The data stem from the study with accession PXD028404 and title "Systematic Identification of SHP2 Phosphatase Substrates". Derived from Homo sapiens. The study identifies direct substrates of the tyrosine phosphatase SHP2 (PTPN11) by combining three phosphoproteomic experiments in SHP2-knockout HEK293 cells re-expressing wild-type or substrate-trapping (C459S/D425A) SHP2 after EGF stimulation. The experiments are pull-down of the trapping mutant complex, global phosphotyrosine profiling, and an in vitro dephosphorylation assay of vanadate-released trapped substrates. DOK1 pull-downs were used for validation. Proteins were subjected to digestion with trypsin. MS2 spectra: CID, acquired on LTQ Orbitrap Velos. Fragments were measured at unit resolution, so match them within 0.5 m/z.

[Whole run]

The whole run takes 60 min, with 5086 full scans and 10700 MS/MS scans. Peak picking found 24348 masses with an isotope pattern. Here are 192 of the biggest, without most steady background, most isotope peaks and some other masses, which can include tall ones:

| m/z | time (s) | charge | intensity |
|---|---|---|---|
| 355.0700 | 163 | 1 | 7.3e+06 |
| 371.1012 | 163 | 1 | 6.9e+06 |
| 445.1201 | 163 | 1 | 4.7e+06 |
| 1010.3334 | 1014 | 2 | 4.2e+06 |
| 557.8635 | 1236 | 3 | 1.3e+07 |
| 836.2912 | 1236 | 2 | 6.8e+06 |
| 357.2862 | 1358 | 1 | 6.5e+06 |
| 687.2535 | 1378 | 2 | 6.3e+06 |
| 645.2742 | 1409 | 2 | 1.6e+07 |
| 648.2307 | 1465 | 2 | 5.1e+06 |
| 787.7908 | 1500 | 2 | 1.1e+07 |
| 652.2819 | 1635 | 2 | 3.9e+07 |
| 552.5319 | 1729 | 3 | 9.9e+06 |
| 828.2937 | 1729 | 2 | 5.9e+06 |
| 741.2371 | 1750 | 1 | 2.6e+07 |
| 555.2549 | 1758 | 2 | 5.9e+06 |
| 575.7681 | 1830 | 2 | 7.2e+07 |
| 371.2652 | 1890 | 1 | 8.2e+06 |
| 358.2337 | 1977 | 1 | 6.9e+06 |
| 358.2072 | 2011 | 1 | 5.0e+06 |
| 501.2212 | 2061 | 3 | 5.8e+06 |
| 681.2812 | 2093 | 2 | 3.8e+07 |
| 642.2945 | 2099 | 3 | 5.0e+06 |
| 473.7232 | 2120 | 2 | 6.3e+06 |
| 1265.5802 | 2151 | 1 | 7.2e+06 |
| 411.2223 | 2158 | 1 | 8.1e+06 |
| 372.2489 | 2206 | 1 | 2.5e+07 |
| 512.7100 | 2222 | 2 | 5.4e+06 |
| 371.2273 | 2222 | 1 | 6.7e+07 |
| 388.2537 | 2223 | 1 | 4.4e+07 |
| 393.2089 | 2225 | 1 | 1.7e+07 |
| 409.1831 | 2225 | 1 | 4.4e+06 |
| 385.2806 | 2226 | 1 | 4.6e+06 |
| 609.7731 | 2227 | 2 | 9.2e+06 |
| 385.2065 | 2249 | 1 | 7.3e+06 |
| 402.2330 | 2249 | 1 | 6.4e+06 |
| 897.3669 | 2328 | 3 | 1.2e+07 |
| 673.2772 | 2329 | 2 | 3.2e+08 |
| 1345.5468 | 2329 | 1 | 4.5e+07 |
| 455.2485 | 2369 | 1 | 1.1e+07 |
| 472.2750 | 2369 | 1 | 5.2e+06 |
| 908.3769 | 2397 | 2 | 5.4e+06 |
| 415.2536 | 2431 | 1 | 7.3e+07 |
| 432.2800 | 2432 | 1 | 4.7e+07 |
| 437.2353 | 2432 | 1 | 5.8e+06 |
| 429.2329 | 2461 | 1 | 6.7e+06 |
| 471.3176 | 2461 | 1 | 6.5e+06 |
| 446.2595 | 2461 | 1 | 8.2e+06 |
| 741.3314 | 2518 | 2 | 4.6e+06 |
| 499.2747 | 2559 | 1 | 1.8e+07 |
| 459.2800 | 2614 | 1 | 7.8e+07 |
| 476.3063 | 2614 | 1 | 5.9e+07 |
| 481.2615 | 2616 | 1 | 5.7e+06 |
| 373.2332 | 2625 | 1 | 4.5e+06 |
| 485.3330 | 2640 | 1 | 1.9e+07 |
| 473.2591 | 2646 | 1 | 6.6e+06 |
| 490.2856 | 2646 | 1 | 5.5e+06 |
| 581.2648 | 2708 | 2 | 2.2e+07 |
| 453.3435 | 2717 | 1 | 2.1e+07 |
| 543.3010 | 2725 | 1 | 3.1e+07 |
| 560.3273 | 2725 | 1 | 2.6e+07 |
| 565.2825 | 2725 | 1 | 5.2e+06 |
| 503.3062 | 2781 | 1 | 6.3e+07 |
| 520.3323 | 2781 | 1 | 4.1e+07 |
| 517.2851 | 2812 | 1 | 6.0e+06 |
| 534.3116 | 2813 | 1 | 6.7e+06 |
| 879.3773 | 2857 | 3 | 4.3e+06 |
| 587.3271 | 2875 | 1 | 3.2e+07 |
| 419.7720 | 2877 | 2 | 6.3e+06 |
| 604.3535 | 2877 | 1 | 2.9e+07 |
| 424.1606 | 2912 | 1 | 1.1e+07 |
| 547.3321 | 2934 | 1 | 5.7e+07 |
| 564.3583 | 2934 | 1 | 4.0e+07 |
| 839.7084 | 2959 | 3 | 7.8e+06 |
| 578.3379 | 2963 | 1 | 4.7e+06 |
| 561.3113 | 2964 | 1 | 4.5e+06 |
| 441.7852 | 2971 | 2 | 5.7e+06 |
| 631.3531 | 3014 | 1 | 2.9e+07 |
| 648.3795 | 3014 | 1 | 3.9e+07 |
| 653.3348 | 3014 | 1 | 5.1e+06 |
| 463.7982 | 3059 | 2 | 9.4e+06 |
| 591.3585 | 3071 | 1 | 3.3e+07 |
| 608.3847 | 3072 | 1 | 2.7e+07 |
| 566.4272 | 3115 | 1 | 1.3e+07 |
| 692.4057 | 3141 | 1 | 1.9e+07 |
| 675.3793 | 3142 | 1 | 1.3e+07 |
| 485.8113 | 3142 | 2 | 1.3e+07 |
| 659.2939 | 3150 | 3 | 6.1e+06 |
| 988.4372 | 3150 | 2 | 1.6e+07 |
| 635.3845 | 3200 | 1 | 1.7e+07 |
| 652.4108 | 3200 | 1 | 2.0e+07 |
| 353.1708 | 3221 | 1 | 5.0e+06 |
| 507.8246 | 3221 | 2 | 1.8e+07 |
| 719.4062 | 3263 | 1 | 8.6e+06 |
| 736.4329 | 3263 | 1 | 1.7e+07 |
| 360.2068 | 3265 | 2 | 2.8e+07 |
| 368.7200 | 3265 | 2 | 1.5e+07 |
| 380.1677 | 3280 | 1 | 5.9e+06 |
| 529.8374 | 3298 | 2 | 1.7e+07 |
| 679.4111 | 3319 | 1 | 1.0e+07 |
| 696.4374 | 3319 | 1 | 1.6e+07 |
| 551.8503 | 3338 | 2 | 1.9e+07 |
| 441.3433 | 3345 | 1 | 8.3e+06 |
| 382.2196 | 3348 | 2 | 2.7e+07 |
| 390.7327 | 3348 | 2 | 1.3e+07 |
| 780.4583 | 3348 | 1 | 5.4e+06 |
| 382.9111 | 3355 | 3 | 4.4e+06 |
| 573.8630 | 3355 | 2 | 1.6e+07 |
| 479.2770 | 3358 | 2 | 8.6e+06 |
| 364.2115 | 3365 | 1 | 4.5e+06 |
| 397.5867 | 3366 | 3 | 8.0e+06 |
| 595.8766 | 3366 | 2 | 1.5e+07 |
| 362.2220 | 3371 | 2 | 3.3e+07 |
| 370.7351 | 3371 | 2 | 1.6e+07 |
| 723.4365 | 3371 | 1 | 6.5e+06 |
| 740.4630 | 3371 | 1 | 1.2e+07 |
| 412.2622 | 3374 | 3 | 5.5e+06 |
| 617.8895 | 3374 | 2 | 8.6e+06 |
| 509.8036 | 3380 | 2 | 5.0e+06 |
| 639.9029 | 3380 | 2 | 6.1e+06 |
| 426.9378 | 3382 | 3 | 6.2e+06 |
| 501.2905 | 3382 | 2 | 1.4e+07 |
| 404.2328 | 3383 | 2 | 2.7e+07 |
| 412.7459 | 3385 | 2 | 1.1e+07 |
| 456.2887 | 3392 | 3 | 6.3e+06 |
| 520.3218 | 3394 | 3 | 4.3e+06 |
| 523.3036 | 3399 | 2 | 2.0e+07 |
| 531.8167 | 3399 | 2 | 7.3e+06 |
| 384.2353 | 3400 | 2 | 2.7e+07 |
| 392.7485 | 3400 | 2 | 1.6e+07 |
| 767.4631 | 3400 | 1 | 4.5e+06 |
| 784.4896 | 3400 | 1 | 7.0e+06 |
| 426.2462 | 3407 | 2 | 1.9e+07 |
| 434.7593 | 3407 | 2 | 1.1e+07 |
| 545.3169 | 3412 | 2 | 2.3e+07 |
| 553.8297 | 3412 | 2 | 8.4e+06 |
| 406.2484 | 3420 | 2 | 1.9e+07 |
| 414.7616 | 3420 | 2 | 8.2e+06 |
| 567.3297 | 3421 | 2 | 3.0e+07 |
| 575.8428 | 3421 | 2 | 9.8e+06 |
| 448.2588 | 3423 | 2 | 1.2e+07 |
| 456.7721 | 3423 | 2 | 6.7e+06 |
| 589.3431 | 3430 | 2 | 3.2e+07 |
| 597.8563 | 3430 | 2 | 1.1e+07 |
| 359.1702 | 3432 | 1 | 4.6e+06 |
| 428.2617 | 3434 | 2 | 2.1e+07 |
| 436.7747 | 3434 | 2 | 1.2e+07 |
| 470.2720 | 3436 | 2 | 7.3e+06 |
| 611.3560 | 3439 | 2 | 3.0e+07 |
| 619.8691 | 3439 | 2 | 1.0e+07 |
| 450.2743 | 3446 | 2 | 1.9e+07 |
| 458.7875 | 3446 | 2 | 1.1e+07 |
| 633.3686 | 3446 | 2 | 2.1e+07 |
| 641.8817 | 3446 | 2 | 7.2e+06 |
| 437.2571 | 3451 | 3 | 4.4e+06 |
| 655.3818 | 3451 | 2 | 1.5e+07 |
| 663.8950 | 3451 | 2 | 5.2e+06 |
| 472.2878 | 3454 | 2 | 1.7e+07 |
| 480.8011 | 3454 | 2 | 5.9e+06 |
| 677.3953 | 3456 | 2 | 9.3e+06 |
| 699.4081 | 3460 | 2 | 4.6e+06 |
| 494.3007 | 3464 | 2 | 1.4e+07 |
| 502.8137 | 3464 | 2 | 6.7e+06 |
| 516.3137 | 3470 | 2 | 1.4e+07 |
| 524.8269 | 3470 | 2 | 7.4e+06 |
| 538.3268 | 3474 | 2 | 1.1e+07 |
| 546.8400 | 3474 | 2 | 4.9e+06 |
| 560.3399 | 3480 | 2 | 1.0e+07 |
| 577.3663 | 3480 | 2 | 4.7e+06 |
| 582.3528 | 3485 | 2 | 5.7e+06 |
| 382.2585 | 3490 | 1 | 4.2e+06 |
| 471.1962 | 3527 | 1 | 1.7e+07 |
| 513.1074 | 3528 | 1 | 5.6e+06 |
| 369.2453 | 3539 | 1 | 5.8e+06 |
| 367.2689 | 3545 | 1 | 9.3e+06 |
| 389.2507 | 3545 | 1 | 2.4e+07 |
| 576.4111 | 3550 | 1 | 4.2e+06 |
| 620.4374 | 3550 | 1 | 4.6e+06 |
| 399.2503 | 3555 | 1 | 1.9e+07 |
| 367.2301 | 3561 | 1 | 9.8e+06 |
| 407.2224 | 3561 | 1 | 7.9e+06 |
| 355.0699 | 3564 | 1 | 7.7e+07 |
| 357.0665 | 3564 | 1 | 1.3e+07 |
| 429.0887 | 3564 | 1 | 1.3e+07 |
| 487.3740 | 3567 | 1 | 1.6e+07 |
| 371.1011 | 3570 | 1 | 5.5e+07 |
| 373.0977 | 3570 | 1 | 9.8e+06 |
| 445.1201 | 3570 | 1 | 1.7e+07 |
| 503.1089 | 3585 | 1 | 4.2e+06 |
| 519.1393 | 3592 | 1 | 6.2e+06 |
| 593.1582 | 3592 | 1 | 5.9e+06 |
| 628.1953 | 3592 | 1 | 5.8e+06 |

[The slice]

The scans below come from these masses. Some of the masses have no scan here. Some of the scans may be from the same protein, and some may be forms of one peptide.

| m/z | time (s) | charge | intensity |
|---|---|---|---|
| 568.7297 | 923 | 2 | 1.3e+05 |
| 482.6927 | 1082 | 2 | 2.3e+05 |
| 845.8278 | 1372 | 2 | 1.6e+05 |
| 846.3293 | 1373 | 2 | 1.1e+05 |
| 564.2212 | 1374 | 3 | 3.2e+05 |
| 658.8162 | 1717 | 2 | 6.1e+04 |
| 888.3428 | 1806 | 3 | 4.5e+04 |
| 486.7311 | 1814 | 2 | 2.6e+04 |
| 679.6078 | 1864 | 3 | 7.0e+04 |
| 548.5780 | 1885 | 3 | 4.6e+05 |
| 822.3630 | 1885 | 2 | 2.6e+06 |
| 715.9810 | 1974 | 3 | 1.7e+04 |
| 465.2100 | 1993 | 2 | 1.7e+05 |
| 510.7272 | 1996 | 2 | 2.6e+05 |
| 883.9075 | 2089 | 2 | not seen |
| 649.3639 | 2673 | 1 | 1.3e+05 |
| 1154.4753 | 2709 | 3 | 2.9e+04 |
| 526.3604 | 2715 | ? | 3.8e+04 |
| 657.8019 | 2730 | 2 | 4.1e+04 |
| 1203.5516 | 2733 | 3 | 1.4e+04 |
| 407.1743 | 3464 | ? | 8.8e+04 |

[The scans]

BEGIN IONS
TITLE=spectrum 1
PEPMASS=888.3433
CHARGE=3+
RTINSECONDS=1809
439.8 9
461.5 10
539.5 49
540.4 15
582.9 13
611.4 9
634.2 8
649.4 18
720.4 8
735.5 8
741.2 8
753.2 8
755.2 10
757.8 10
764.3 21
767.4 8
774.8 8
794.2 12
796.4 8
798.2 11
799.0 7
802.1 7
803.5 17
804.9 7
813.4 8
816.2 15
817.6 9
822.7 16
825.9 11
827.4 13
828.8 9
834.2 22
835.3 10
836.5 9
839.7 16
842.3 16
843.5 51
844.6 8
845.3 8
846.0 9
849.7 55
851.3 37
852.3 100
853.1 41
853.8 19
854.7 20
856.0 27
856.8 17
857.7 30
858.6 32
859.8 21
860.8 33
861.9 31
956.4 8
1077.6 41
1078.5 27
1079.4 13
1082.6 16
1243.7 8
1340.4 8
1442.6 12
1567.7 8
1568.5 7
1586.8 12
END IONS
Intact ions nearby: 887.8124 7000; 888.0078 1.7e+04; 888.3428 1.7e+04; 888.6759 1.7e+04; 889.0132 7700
Peaks accounted for:
y4+ 461.5
y6+ +GM 649.4
y7+ +D 764.3
y10+ +PSE 1077.6
y10++ 539.5
y11++ +S 582.9
y12++ +G 611.4
b12+ 1340.4
b15-H2O+ 1567.7
y10+ isotope 1078.5
b15-H2O+ isotope 1568.5
Putative peptide: LQEEGGGS[Phospho]DEEETGSPSEDGMQSAR with an M+1 precursor
Estimated probability: 85%

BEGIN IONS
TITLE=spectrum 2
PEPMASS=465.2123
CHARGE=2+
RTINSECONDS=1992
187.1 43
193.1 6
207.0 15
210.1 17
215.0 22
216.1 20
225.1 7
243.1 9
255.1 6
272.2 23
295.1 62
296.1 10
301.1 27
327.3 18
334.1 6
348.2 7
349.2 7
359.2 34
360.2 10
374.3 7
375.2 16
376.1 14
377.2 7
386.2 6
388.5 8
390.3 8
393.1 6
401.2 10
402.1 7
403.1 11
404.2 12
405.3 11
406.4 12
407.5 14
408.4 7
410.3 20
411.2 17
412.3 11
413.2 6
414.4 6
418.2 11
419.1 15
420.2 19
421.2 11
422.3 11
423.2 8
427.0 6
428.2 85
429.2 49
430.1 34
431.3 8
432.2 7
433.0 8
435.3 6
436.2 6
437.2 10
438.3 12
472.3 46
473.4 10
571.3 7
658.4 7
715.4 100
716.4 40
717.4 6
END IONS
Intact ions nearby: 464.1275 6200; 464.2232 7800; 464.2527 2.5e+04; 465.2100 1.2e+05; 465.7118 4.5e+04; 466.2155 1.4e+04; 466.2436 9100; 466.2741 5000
Peaks accounted for:
y2+ +PR 272.2
y3+ +S 359.2
y4+ +L 472.3
y5+ +Y[Phospho] 715.4
b2+ +DV 215.0
b4+ +Y[Phospho]L 571.3
y2-NH3+ 255.1
a2+ 187.1
y3+ isotope 360.2
y4+ isotope 473.4
y5+ isotope 716.4
Putative peptide: DVY[Phospho]LSPR
Estimated probability: 98%

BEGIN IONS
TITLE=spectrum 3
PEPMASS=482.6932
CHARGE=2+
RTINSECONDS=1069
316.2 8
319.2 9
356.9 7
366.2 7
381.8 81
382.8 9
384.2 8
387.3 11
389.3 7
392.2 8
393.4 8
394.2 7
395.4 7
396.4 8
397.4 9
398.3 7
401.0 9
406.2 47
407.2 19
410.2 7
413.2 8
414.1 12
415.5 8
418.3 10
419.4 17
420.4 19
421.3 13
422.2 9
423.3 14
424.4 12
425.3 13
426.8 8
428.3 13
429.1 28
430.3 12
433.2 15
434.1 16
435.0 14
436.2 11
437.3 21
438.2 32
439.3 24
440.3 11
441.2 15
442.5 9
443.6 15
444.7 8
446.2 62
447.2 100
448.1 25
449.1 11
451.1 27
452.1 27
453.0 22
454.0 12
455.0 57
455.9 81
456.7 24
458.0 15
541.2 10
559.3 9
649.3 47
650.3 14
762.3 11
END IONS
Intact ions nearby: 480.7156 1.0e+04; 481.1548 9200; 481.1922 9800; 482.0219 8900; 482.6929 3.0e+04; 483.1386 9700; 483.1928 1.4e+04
Peaks accounted for:
y3+ +SGR 319.2
y4+ +S 406.2
y5+ +Y[Phospho] 649.3
y6+ +L 762.3
y6++ 381.8
b3+ +SDL 316.2
b4+ +Y[Phospho] 559.3
y4-NH3+ 389.3
b4-H2O+ 541.2
y5+ isotope 650.3
Putative peptide: SDLY[Phospho]SSGR
Estimated probability: 99%

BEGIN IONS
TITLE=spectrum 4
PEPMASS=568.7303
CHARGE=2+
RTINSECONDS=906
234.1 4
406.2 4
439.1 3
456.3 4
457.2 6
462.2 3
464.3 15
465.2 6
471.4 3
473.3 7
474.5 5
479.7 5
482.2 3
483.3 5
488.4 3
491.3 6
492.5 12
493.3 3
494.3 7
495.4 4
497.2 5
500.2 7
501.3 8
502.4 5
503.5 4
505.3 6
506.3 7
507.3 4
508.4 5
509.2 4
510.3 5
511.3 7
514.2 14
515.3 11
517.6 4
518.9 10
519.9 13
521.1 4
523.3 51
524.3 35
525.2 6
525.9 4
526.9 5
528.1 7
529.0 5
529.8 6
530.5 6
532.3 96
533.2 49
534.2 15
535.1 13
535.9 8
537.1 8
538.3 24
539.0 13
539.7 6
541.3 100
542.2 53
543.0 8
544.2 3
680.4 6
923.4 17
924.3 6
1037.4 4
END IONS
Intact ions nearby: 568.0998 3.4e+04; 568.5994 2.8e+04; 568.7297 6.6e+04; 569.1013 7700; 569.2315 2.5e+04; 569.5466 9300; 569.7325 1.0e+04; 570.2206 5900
Peaks accounted for:
y2+ +SK 234.1
y4+ +TE 464.3
y6+ +DT 680.4
y7+ +Y[Phospho] 923.4
y8+ +N 1037.4
b3+ +VNY[Phospho] 457.2
b3-H2O+ 439.1
y7+ isotope 924.3
Putative peptide: VNY[Phospho]DTTESK
Estimated probability: 90%

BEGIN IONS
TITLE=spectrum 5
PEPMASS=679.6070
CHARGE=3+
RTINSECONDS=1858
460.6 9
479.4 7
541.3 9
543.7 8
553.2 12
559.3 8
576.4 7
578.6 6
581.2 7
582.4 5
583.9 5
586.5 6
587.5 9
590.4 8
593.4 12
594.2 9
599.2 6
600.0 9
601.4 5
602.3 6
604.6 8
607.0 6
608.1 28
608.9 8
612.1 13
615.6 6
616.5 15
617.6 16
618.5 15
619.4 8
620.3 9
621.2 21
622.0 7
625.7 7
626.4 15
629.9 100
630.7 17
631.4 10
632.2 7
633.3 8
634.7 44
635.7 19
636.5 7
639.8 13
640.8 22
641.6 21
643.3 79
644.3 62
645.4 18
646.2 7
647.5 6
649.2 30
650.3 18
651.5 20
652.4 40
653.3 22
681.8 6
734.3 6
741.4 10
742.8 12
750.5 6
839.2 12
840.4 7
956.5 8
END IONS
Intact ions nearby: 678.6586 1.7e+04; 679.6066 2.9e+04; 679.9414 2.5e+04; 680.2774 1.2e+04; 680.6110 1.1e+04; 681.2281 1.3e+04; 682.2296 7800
Peaks accounted for:
y4+ 553.2
y8+ 956.5
y9++ +E 543.7
y10++ +I 600.0
b8+ 839.2
b10++ +IE 541.3
b14++ 742.8
y12-H3PO4++ 629.9
b8-H3PO4+ 741.4
b12-H2O++ or y11-H2O++ 626.4
b8+ isotope 840.4
Putative peptide: AES[Phospho]PESSAIESTQST[Phospho]PQK
Estimated probability: 80%

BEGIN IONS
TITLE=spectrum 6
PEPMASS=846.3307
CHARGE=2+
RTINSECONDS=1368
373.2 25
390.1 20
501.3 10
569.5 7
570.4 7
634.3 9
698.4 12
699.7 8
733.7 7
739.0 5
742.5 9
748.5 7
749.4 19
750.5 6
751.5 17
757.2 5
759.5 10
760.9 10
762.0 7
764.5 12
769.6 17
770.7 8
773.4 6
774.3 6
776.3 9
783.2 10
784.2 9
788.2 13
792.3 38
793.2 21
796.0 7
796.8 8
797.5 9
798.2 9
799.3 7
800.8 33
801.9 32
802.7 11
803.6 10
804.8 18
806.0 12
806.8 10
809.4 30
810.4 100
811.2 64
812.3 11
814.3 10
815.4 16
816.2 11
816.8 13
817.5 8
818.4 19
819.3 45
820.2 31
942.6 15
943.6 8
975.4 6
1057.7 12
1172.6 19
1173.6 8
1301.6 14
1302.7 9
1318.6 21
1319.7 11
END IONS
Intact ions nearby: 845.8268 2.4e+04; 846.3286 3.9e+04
Peaks accounted for:
y2+ +Y[Phospho]K 390.1
y4+ +DE 634.3
y5+ +D 749.4
y10+ 1318.6
b3+ +TRD 373.2
b5+ +PV 569.5
b6+ +E 698.4
b8+ +ED 942.6
b9+ +D 1057.7
b10+ +D 1172.6
b11+ +E 1301.6
y3-H2O+ 501.3
y7-H2O+ 975.4
b7-H2O+ 809.4
b7-NH3+ 810.4
y5+ isotope 750.5
b7-NH3+ isotope 811.2
b8+ isotope 943.6
b10+ isotope 1173.6
b11+ isotope 1302.7
y10+ isotope 1319.7
Putative peptide: TRDPVEEDDDEY[Phospho]K with an M+1 precursor
Estimated probability: 99%

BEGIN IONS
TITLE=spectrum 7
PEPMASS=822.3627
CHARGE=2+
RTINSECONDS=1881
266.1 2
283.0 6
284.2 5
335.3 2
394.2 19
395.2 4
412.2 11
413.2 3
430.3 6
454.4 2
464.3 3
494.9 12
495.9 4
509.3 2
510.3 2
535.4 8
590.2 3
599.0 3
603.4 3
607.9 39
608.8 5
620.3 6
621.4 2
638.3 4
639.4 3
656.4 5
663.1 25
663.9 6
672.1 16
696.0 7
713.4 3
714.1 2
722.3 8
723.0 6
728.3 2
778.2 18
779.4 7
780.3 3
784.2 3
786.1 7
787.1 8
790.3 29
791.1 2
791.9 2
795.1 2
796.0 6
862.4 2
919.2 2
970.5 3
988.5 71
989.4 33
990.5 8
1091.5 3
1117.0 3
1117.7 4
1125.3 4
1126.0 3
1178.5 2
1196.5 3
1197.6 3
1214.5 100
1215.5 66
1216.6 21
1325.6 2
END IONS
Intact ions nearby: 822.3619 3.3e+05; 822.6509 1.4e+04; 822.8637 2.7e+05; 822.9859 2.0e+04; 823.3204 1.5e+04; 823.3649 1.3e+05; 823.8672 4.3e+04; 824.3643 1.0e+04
Peaks accounted for:
y3+ +STK 335.3
y4+ +E 464.3
y5+ +A 535.4
y6+ +Y[Phospho] 778.2
y8+ +PI 988.5
y8++ 494.9
y10+ +PE 1214.5
y10++ 607.9
y11++ +Q 672.1
b4+ 430.3
b6+ +PE 656.4
y8-H2O+ 970.5
y10-H2O+ 1196.5
y11-NH3+ 1325.6
y11-H2O++ 663.1
b4-H2O+ 412.2
b5-H2O+ 509.3
b6-H2O+ 638.3
b9-H2O+ 1091.5
y6+ isotope 779.4
y8+ isotope 989.4
y10+ isotope 1215.5
Putative peptide: EATQPEPIY[Phospho]AESTK
Estimated probability: 99%

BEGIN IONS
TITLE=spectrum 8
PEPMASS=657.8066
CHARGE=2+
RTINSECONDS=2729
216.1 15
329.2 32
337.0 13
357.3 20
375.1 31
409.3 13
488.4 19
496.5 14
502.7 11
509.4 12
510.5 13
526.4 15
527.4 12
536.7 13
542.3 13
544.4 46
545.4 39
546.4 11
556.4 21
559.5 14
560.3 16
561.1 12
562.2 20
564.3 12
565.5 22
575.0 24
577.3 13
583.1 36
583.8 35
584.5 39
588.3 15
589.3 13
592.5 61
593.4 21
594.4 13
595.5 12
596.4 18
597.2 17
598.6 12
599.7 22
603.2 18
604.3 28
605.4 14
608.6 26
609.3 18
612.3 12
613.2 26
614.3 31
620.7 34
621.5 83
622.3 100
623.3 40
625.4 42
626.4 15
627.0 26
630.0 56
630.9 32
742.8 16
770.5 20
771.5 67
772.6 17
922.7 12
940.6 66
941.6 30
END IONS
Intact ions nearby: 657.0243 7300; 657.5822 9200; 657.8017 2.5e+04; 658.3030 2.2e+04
Peaks accounted for:
y2+ +Y[Phospho]L 375.1
y3+ +L 488.4
y6+ +PEG 771.5
b5+ 544.4
b7+ +PE 770.5
b9+ +GL 940.6
b10++ +Y[Phospho] 592.5
y2-H2O+ 357.3
b5-H2O+ 526.4
y6+ isotope 772.6
b9+ isotope 941.6
Putative peptide: KQEGTPEGLY[Phospho]L
Estimated probability: 95%

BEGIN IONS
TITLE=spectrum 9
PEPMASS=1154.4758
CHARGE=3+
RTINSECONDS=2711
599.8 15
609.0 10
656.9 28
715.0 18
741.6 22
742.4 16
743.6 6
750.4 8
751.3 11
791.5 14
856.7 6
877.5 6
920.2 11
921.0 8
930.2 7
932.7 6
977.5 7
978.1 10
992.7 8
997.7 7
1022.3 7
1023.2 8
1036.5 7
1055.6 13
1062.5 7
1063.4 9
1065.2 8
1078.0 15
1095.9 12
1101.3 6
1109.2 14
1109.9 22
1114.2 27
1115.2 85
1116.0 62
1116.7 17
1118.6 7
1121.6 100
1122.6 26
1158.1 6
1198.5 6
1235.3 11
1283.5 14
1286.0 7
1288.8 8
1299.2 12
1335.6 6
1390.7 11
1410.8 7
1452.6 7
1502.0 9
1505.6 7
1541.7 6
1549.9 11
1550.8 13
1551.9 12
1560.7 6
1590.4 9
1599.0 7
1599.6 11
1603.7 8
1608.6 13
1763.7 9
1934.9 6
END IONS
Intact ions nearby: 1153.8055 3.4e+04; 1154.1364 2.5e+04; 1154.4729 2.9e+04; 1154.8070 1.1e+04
Peaks accounted for:
y7+ 877.5
y9+ +ED 1121.6
y13+ 1603.7
y22++ 1283.5
b15++ 751.3
b18++ +VEE 930.2
b20++ +DA 1023.2
b29++ 1608.6
y12-H3PO4+ 1390.7
y13-H3PO4+ 1505.6
y15-H3PO4+ 1763.7
b11-H2O+ 1063.4
b29-H2O++ 1599.6
y26++ or b28-H3PO4++ 1502.0
Putative peptide: C[+58.0055]GSGPVHISGQHLVAVEEDAES[+79.9663]EDEEEEDVK
Estimated probability: 70%
Next best: C[+58.0055]GSGPVHIS[+79.9663]GQHLVAVEEDAESEDEEEEDVK, 15%; C[+58.0055]GS[+79.9663]GPVHISGQHLVAVEEDAESEDEEEEDVK, 5%

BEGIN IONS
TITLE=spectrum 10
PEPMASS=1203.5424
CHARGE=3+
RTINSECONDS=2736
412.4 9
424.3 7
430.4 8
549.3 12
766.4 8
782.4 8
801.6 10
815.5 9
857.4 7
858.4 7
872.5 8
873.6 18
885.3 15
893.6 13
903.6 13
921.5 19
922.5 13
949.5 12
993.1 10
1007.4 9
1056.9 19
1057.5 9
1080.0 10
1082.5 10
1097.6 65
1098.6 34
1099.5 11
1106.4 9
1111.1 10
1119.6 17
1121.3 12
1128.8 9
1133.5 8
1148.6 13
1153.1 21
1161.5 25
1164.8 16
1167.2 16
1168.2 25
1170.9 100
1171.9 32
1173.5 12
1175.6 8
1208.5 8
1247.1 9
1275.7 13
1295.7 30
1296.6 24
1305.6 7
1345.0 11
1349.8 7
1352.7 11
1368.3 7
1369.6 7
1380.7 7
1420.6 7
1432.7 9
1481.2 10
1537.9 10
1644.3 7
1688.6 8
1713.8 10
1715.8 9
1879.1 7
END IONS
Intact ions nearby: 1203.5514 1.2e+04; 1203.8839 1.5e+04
Peaks accounted for: none made
Putative peptide: not identified

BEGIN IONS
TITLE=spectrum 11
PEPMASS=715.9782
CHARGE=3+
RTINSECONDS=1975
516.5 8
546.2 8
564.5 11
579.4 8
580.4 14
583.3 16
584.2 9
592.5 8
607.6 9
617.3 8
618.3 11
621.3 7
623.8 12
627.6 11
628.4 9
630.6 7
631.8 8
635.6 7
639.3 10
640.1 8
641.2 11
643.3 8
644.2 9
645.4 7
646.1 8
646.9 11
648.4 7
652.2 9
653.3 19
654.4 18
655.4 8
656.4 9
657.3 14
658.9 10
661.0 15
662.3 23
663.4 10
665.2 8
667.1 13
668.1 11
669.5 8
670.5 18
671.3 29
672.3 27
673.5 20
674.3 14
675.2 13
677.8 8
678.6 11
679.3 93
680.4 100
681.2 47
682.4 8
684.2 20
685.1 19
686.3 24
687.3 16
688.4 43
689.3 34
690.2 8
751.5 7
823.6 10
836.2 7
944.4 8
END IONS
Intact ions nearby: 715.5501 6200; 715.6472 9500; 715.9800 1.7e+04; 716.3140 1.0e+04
Peaks accounted for:
y3+ +Y[Phospho]QR 546.2
y7+ 944.4
y13++ 751.5
y15++ +SG 823.6
b6+ or y11++ 644.2
Putative peptide: EELQSGVDAANSAAQQY[Phospho]QR with an M+1 precursor
Estimated probability: 30%

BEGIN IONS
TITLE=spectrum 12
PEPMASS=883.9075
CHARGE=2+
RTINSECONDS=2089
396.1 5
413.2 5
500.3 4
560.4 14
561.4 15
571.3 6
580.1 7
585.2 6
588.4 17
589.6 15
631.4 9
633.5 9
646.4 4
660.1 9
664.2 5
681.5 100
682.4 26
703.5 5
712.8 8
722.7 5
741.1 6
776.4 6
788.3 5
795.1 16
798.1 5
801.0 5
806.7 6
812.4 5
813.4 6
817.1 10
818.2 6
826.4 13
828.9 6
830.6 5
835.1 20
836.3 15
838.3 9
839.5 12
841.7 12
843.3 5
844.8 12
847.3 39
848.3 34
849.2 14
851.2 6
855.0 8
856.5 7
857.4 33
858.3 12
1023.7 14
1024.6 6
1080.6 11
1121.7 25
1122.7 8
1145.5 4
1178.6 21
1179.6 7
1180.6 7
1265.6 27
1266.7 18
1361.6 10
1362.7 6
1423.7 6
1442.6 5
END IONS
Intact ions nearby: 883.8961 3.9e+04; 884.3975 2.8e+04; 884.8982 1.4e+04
Peaks accounted for:
y5+ 560.4
y6+ +A 631.4
y8+ +PE 857.4
y10+ +PS[Phospho] 1121.7
y11+ +G 1178.6
y12+ +S 1265.6
y12++ 633.5
y14+ +SA 1423.7
b7+ 646.4
y8-H2O+ 839.5
y10-H3PO4+ 1023.7
y11-H3PO4+ 1080.6
b4-H2O+ 413.2
b6-H2O+ 571.3
b9-H3PO4+ 812.4
y10++ or a6+ 561.4
precursor-H3PO4++ 835.1
y8+ isotope 858.3
y10+ isotope 1122.7
y12+ isotope 1266.7
Putative peptide: EDVSASGPS[Phospho]PEATQLAK
Estimated probability: 90%

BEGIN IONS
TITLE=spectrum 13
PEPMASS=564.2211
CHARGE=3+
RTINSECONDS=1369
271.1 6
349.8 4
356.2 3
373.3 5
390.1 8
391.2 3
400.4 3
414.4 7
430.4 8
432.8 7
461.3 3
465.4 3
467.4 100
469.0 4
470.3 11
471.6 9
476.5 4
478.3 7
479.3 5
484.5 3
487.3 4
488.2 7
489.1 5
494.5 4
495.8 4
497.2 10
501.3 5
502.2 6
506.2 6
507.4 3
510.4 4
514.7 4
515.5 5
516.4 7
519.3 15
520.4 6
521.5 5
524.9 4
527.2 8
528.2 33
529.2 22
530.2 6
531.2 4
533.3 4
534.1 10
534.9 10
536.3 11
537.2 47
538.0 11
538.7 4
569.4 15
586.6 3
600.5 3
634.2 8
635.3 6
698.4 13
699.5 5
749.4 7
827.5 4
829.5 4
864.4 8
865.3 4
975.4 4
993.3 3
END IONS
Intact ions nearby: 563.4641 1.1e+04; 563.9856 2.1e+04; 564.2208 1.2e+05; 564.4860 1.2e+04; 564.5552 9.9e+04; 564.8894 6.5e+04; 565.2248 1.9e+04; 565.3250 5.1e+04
Peaks accounted for:
y2+ +Y[Phospho]K 390.1
y3+ +E 519.3
y4+ +D 634.2
y5+ +D 749.4
y6+ +D 864.4
y6++ 432.8
y7+ +E 993.3
y7++ 497.2
b3+ +TRD 373.3
b4+ +P 470.3
b5+ +V 569.4
b6+ +E 698.4
b6++ 349.8
b7+ +E 827.5
b7++ 414.4
b8++ +D 471.6
y3-NH3+ 502.2
b3-NH3+ 356.2
y3+ isotope 520.4
b6+ isotope 699.5
y6+ isotope 865.3
Putative peptide: TRDPVEEDDDEY[Phospho]K
Estimated probability: 99%

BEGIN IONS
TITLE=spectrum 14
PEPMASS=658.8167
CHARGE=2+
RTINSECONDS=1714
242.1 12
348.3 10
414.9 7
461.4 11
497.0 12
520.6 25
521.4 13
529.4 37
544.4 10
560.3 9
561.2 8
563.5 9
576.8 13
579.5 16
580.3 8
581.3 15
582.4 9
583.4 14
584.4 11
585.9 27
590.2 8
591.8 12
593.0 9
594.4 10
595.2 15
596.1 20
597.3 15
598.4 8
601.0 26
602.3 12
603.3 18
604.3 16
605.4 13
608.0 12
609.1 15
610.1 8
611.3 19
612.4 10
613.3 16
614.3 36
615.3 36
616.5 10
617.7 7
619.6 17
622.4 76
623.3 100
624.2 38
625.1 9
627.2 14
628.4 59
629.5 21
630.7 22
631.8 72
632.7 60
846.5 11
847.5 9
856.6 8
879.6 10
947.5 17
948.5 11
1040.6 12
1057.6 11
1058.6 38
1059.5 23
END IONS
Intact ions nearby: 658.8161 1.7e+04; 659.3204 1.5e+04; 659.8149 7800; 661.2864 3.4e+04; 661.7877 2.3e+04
Peaks accounted for:
y3+ +NSK 348.3
y4+ +L 461.4
y6+ +AA 603.3
y7+ +Y[Phospho] 846.5
y8+ +T 947.5
y10++ +QQ 602.3
b2+ +LQ 242.1
b7+ 856.6
y7-H2O++ 414.9
y8+ isotope 948.5
Putative peptide: LQQTY[Phospho]AALNSK
Estimated probability: 85%

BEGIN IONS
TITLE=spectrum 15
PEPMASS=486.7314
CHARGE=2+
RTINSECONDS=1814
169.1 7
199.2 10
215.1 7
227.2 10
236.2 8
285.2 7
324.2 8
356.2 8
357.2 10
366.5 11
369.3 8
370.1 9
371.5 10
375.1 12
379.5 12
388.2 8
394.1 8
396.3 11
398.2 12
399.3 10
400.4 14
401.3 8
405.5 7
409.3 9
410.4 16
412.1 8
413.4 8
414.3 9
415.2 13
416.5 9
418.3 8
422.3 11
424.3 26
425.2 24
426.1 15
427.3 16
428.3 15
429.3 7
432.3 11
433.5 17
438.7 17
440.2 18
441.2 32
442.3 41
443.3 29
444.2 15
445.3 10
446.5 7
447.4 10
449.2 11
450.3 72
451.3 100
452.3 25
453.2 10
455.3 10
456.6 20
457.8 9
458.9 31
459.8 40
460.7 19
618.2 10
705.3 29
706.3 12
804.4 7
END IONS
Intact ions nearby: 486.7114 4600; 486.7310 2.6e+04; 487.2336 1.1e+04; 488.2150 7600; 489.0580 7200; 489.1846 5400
Peaks accounted for:
y2+ +Y[Phospho]R 418.3
y4+ +SL 618.2
y5+ +S 705.3
y6+ +V 804.4
y7++ +P 451.3
b2+ +AP 169.1
b5+ +VSS 442.3
b5-H2O+ 424.3
y5+ isotope 706.3
Putative peptide: APVSSLY[Phospho]R
Estimated probability: 98%

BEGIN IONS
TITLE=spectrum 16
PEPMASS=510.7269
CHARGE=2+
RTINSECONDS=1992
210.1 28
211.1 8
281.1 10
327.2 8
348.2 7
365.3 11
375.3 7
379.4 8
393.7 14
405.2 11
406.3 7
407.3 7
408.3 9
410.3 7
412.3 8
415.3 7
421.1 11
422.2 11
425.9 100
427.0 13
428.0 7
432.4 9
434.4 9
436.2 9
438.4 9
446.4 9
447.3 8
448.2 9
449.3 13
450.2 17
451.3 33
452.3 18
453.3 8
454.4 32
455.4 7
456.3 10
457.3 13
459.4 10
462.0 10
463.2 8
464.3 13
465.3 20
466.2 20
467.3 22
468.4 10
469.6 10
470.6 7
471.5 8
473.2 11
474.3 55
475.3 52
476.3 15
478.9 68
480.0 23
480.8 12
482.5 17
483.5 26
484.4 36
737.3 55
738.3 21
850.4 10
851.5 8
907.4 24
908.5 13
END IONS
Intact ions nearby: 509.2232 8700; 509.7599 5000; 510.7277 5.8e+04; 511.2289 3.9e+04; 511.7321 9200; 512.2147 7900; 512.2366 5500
Peaks accounted for:
y3+ +AM[Oxidation]K 365.3
y5+ +Y[Phospho]E 737.3
y6+ +I 850.4
y6++ 425.9
y7+ +G 907.4
y7++ 454.4
y3-NH3+ 348.2
y5+ isotope 738.3
y7+ isotope 908.5
Putative peptide: LGIY[Phospho]EAM[Oxidation]K
Estimated probability: 95%

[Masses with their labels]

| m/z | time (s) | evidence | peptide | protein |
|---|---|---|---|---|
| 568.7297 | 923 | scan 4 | VNY[Phospho]DTTESK | SNRNP70 |
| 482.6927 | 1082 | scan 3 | SDLY[Phospho]SSGR | RBMX |
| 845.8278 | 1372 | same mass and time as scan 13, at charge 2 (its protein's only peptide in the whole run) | TRDPVEEDDDEY[Phospho]K | CBLB (rests on one peptide) |
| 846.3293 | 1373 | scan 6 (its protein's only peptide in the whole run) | TRDPVEEDDDEY[Phospho]K with an M+1 precursor | CBLB (rests on one peptide) |
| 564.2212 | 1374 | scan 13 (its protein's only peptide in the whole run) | TRDPVEEDDDEY[Phospho]K | CBLB (rests on one peptide) |
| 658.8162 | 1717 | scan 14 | LQQTY[Phospho]AALNSK | IQGAP1 |
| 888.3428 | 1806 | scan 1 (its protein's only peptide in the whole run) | LQEEGGGS[Phospho]DEEETGSPSEDGMQSAR with an M+1 precursor | PWP1 (rests on one peptide) |
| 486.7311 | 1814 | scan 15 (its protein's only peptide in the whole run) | APVSSLY[Phospho]R | PCDHGC3 (rests on one peptide) |
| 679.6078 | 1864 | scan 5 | AES[Phospho]PESSAIESTQST[Phospho]PQK (uncertain) | PDS5B, if the peptide is right |
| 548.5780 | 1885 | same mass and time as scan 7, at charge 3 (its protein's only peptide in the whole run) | EATQPEPIY[Phospho]AESTK | PRAG1 (rests on one peptide) |
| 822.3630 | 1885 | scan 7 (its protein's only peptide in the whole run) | EATQPEPIY[Phospho]AESTK | PRAG1 (rests on one peptide) |
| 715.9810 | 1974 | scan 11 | EELQSGVDAANSAAQQY[Phospho]QR with an M+1 precursor (only a guess) | IQGAP1, if the peptide is right |
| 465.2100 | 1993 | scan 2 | DVY[Phospho]LSPR | RBMX (or a close relative) |
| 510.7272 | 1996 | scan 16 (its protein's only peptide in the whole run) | LGIY[Phospho]EAM[Oxidation]K | DSP (rests on one peptide) |
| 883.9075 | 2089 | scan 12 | EDVSASGPS[Phospho]PEATQLAK | SPEN |
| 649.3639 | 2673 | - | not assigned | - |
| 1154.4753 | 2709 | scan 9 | C[+58.0055]GSGPVHISGQHLVAVEEDAES[+79.9663]EDEEEEDVK (site uncertain) | NPM1 |
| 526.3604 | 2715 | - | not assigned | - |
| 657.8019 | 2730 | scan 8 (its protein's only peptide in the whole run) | KQEGTPEGLY[Phospho]L | PSMC1 (rests on one peptide) |
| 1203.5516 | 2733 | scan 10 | not assigned | - |
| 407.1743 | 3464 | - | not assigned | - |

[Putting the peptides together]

- Scans 2 and 3: 2 peptides of RNA-binding motif protein, X chromosome (RBMX, P38159). These scans cover residues 204-210 and 332-339 of its 391 residues. 1 of the peptides could also come from a close relative.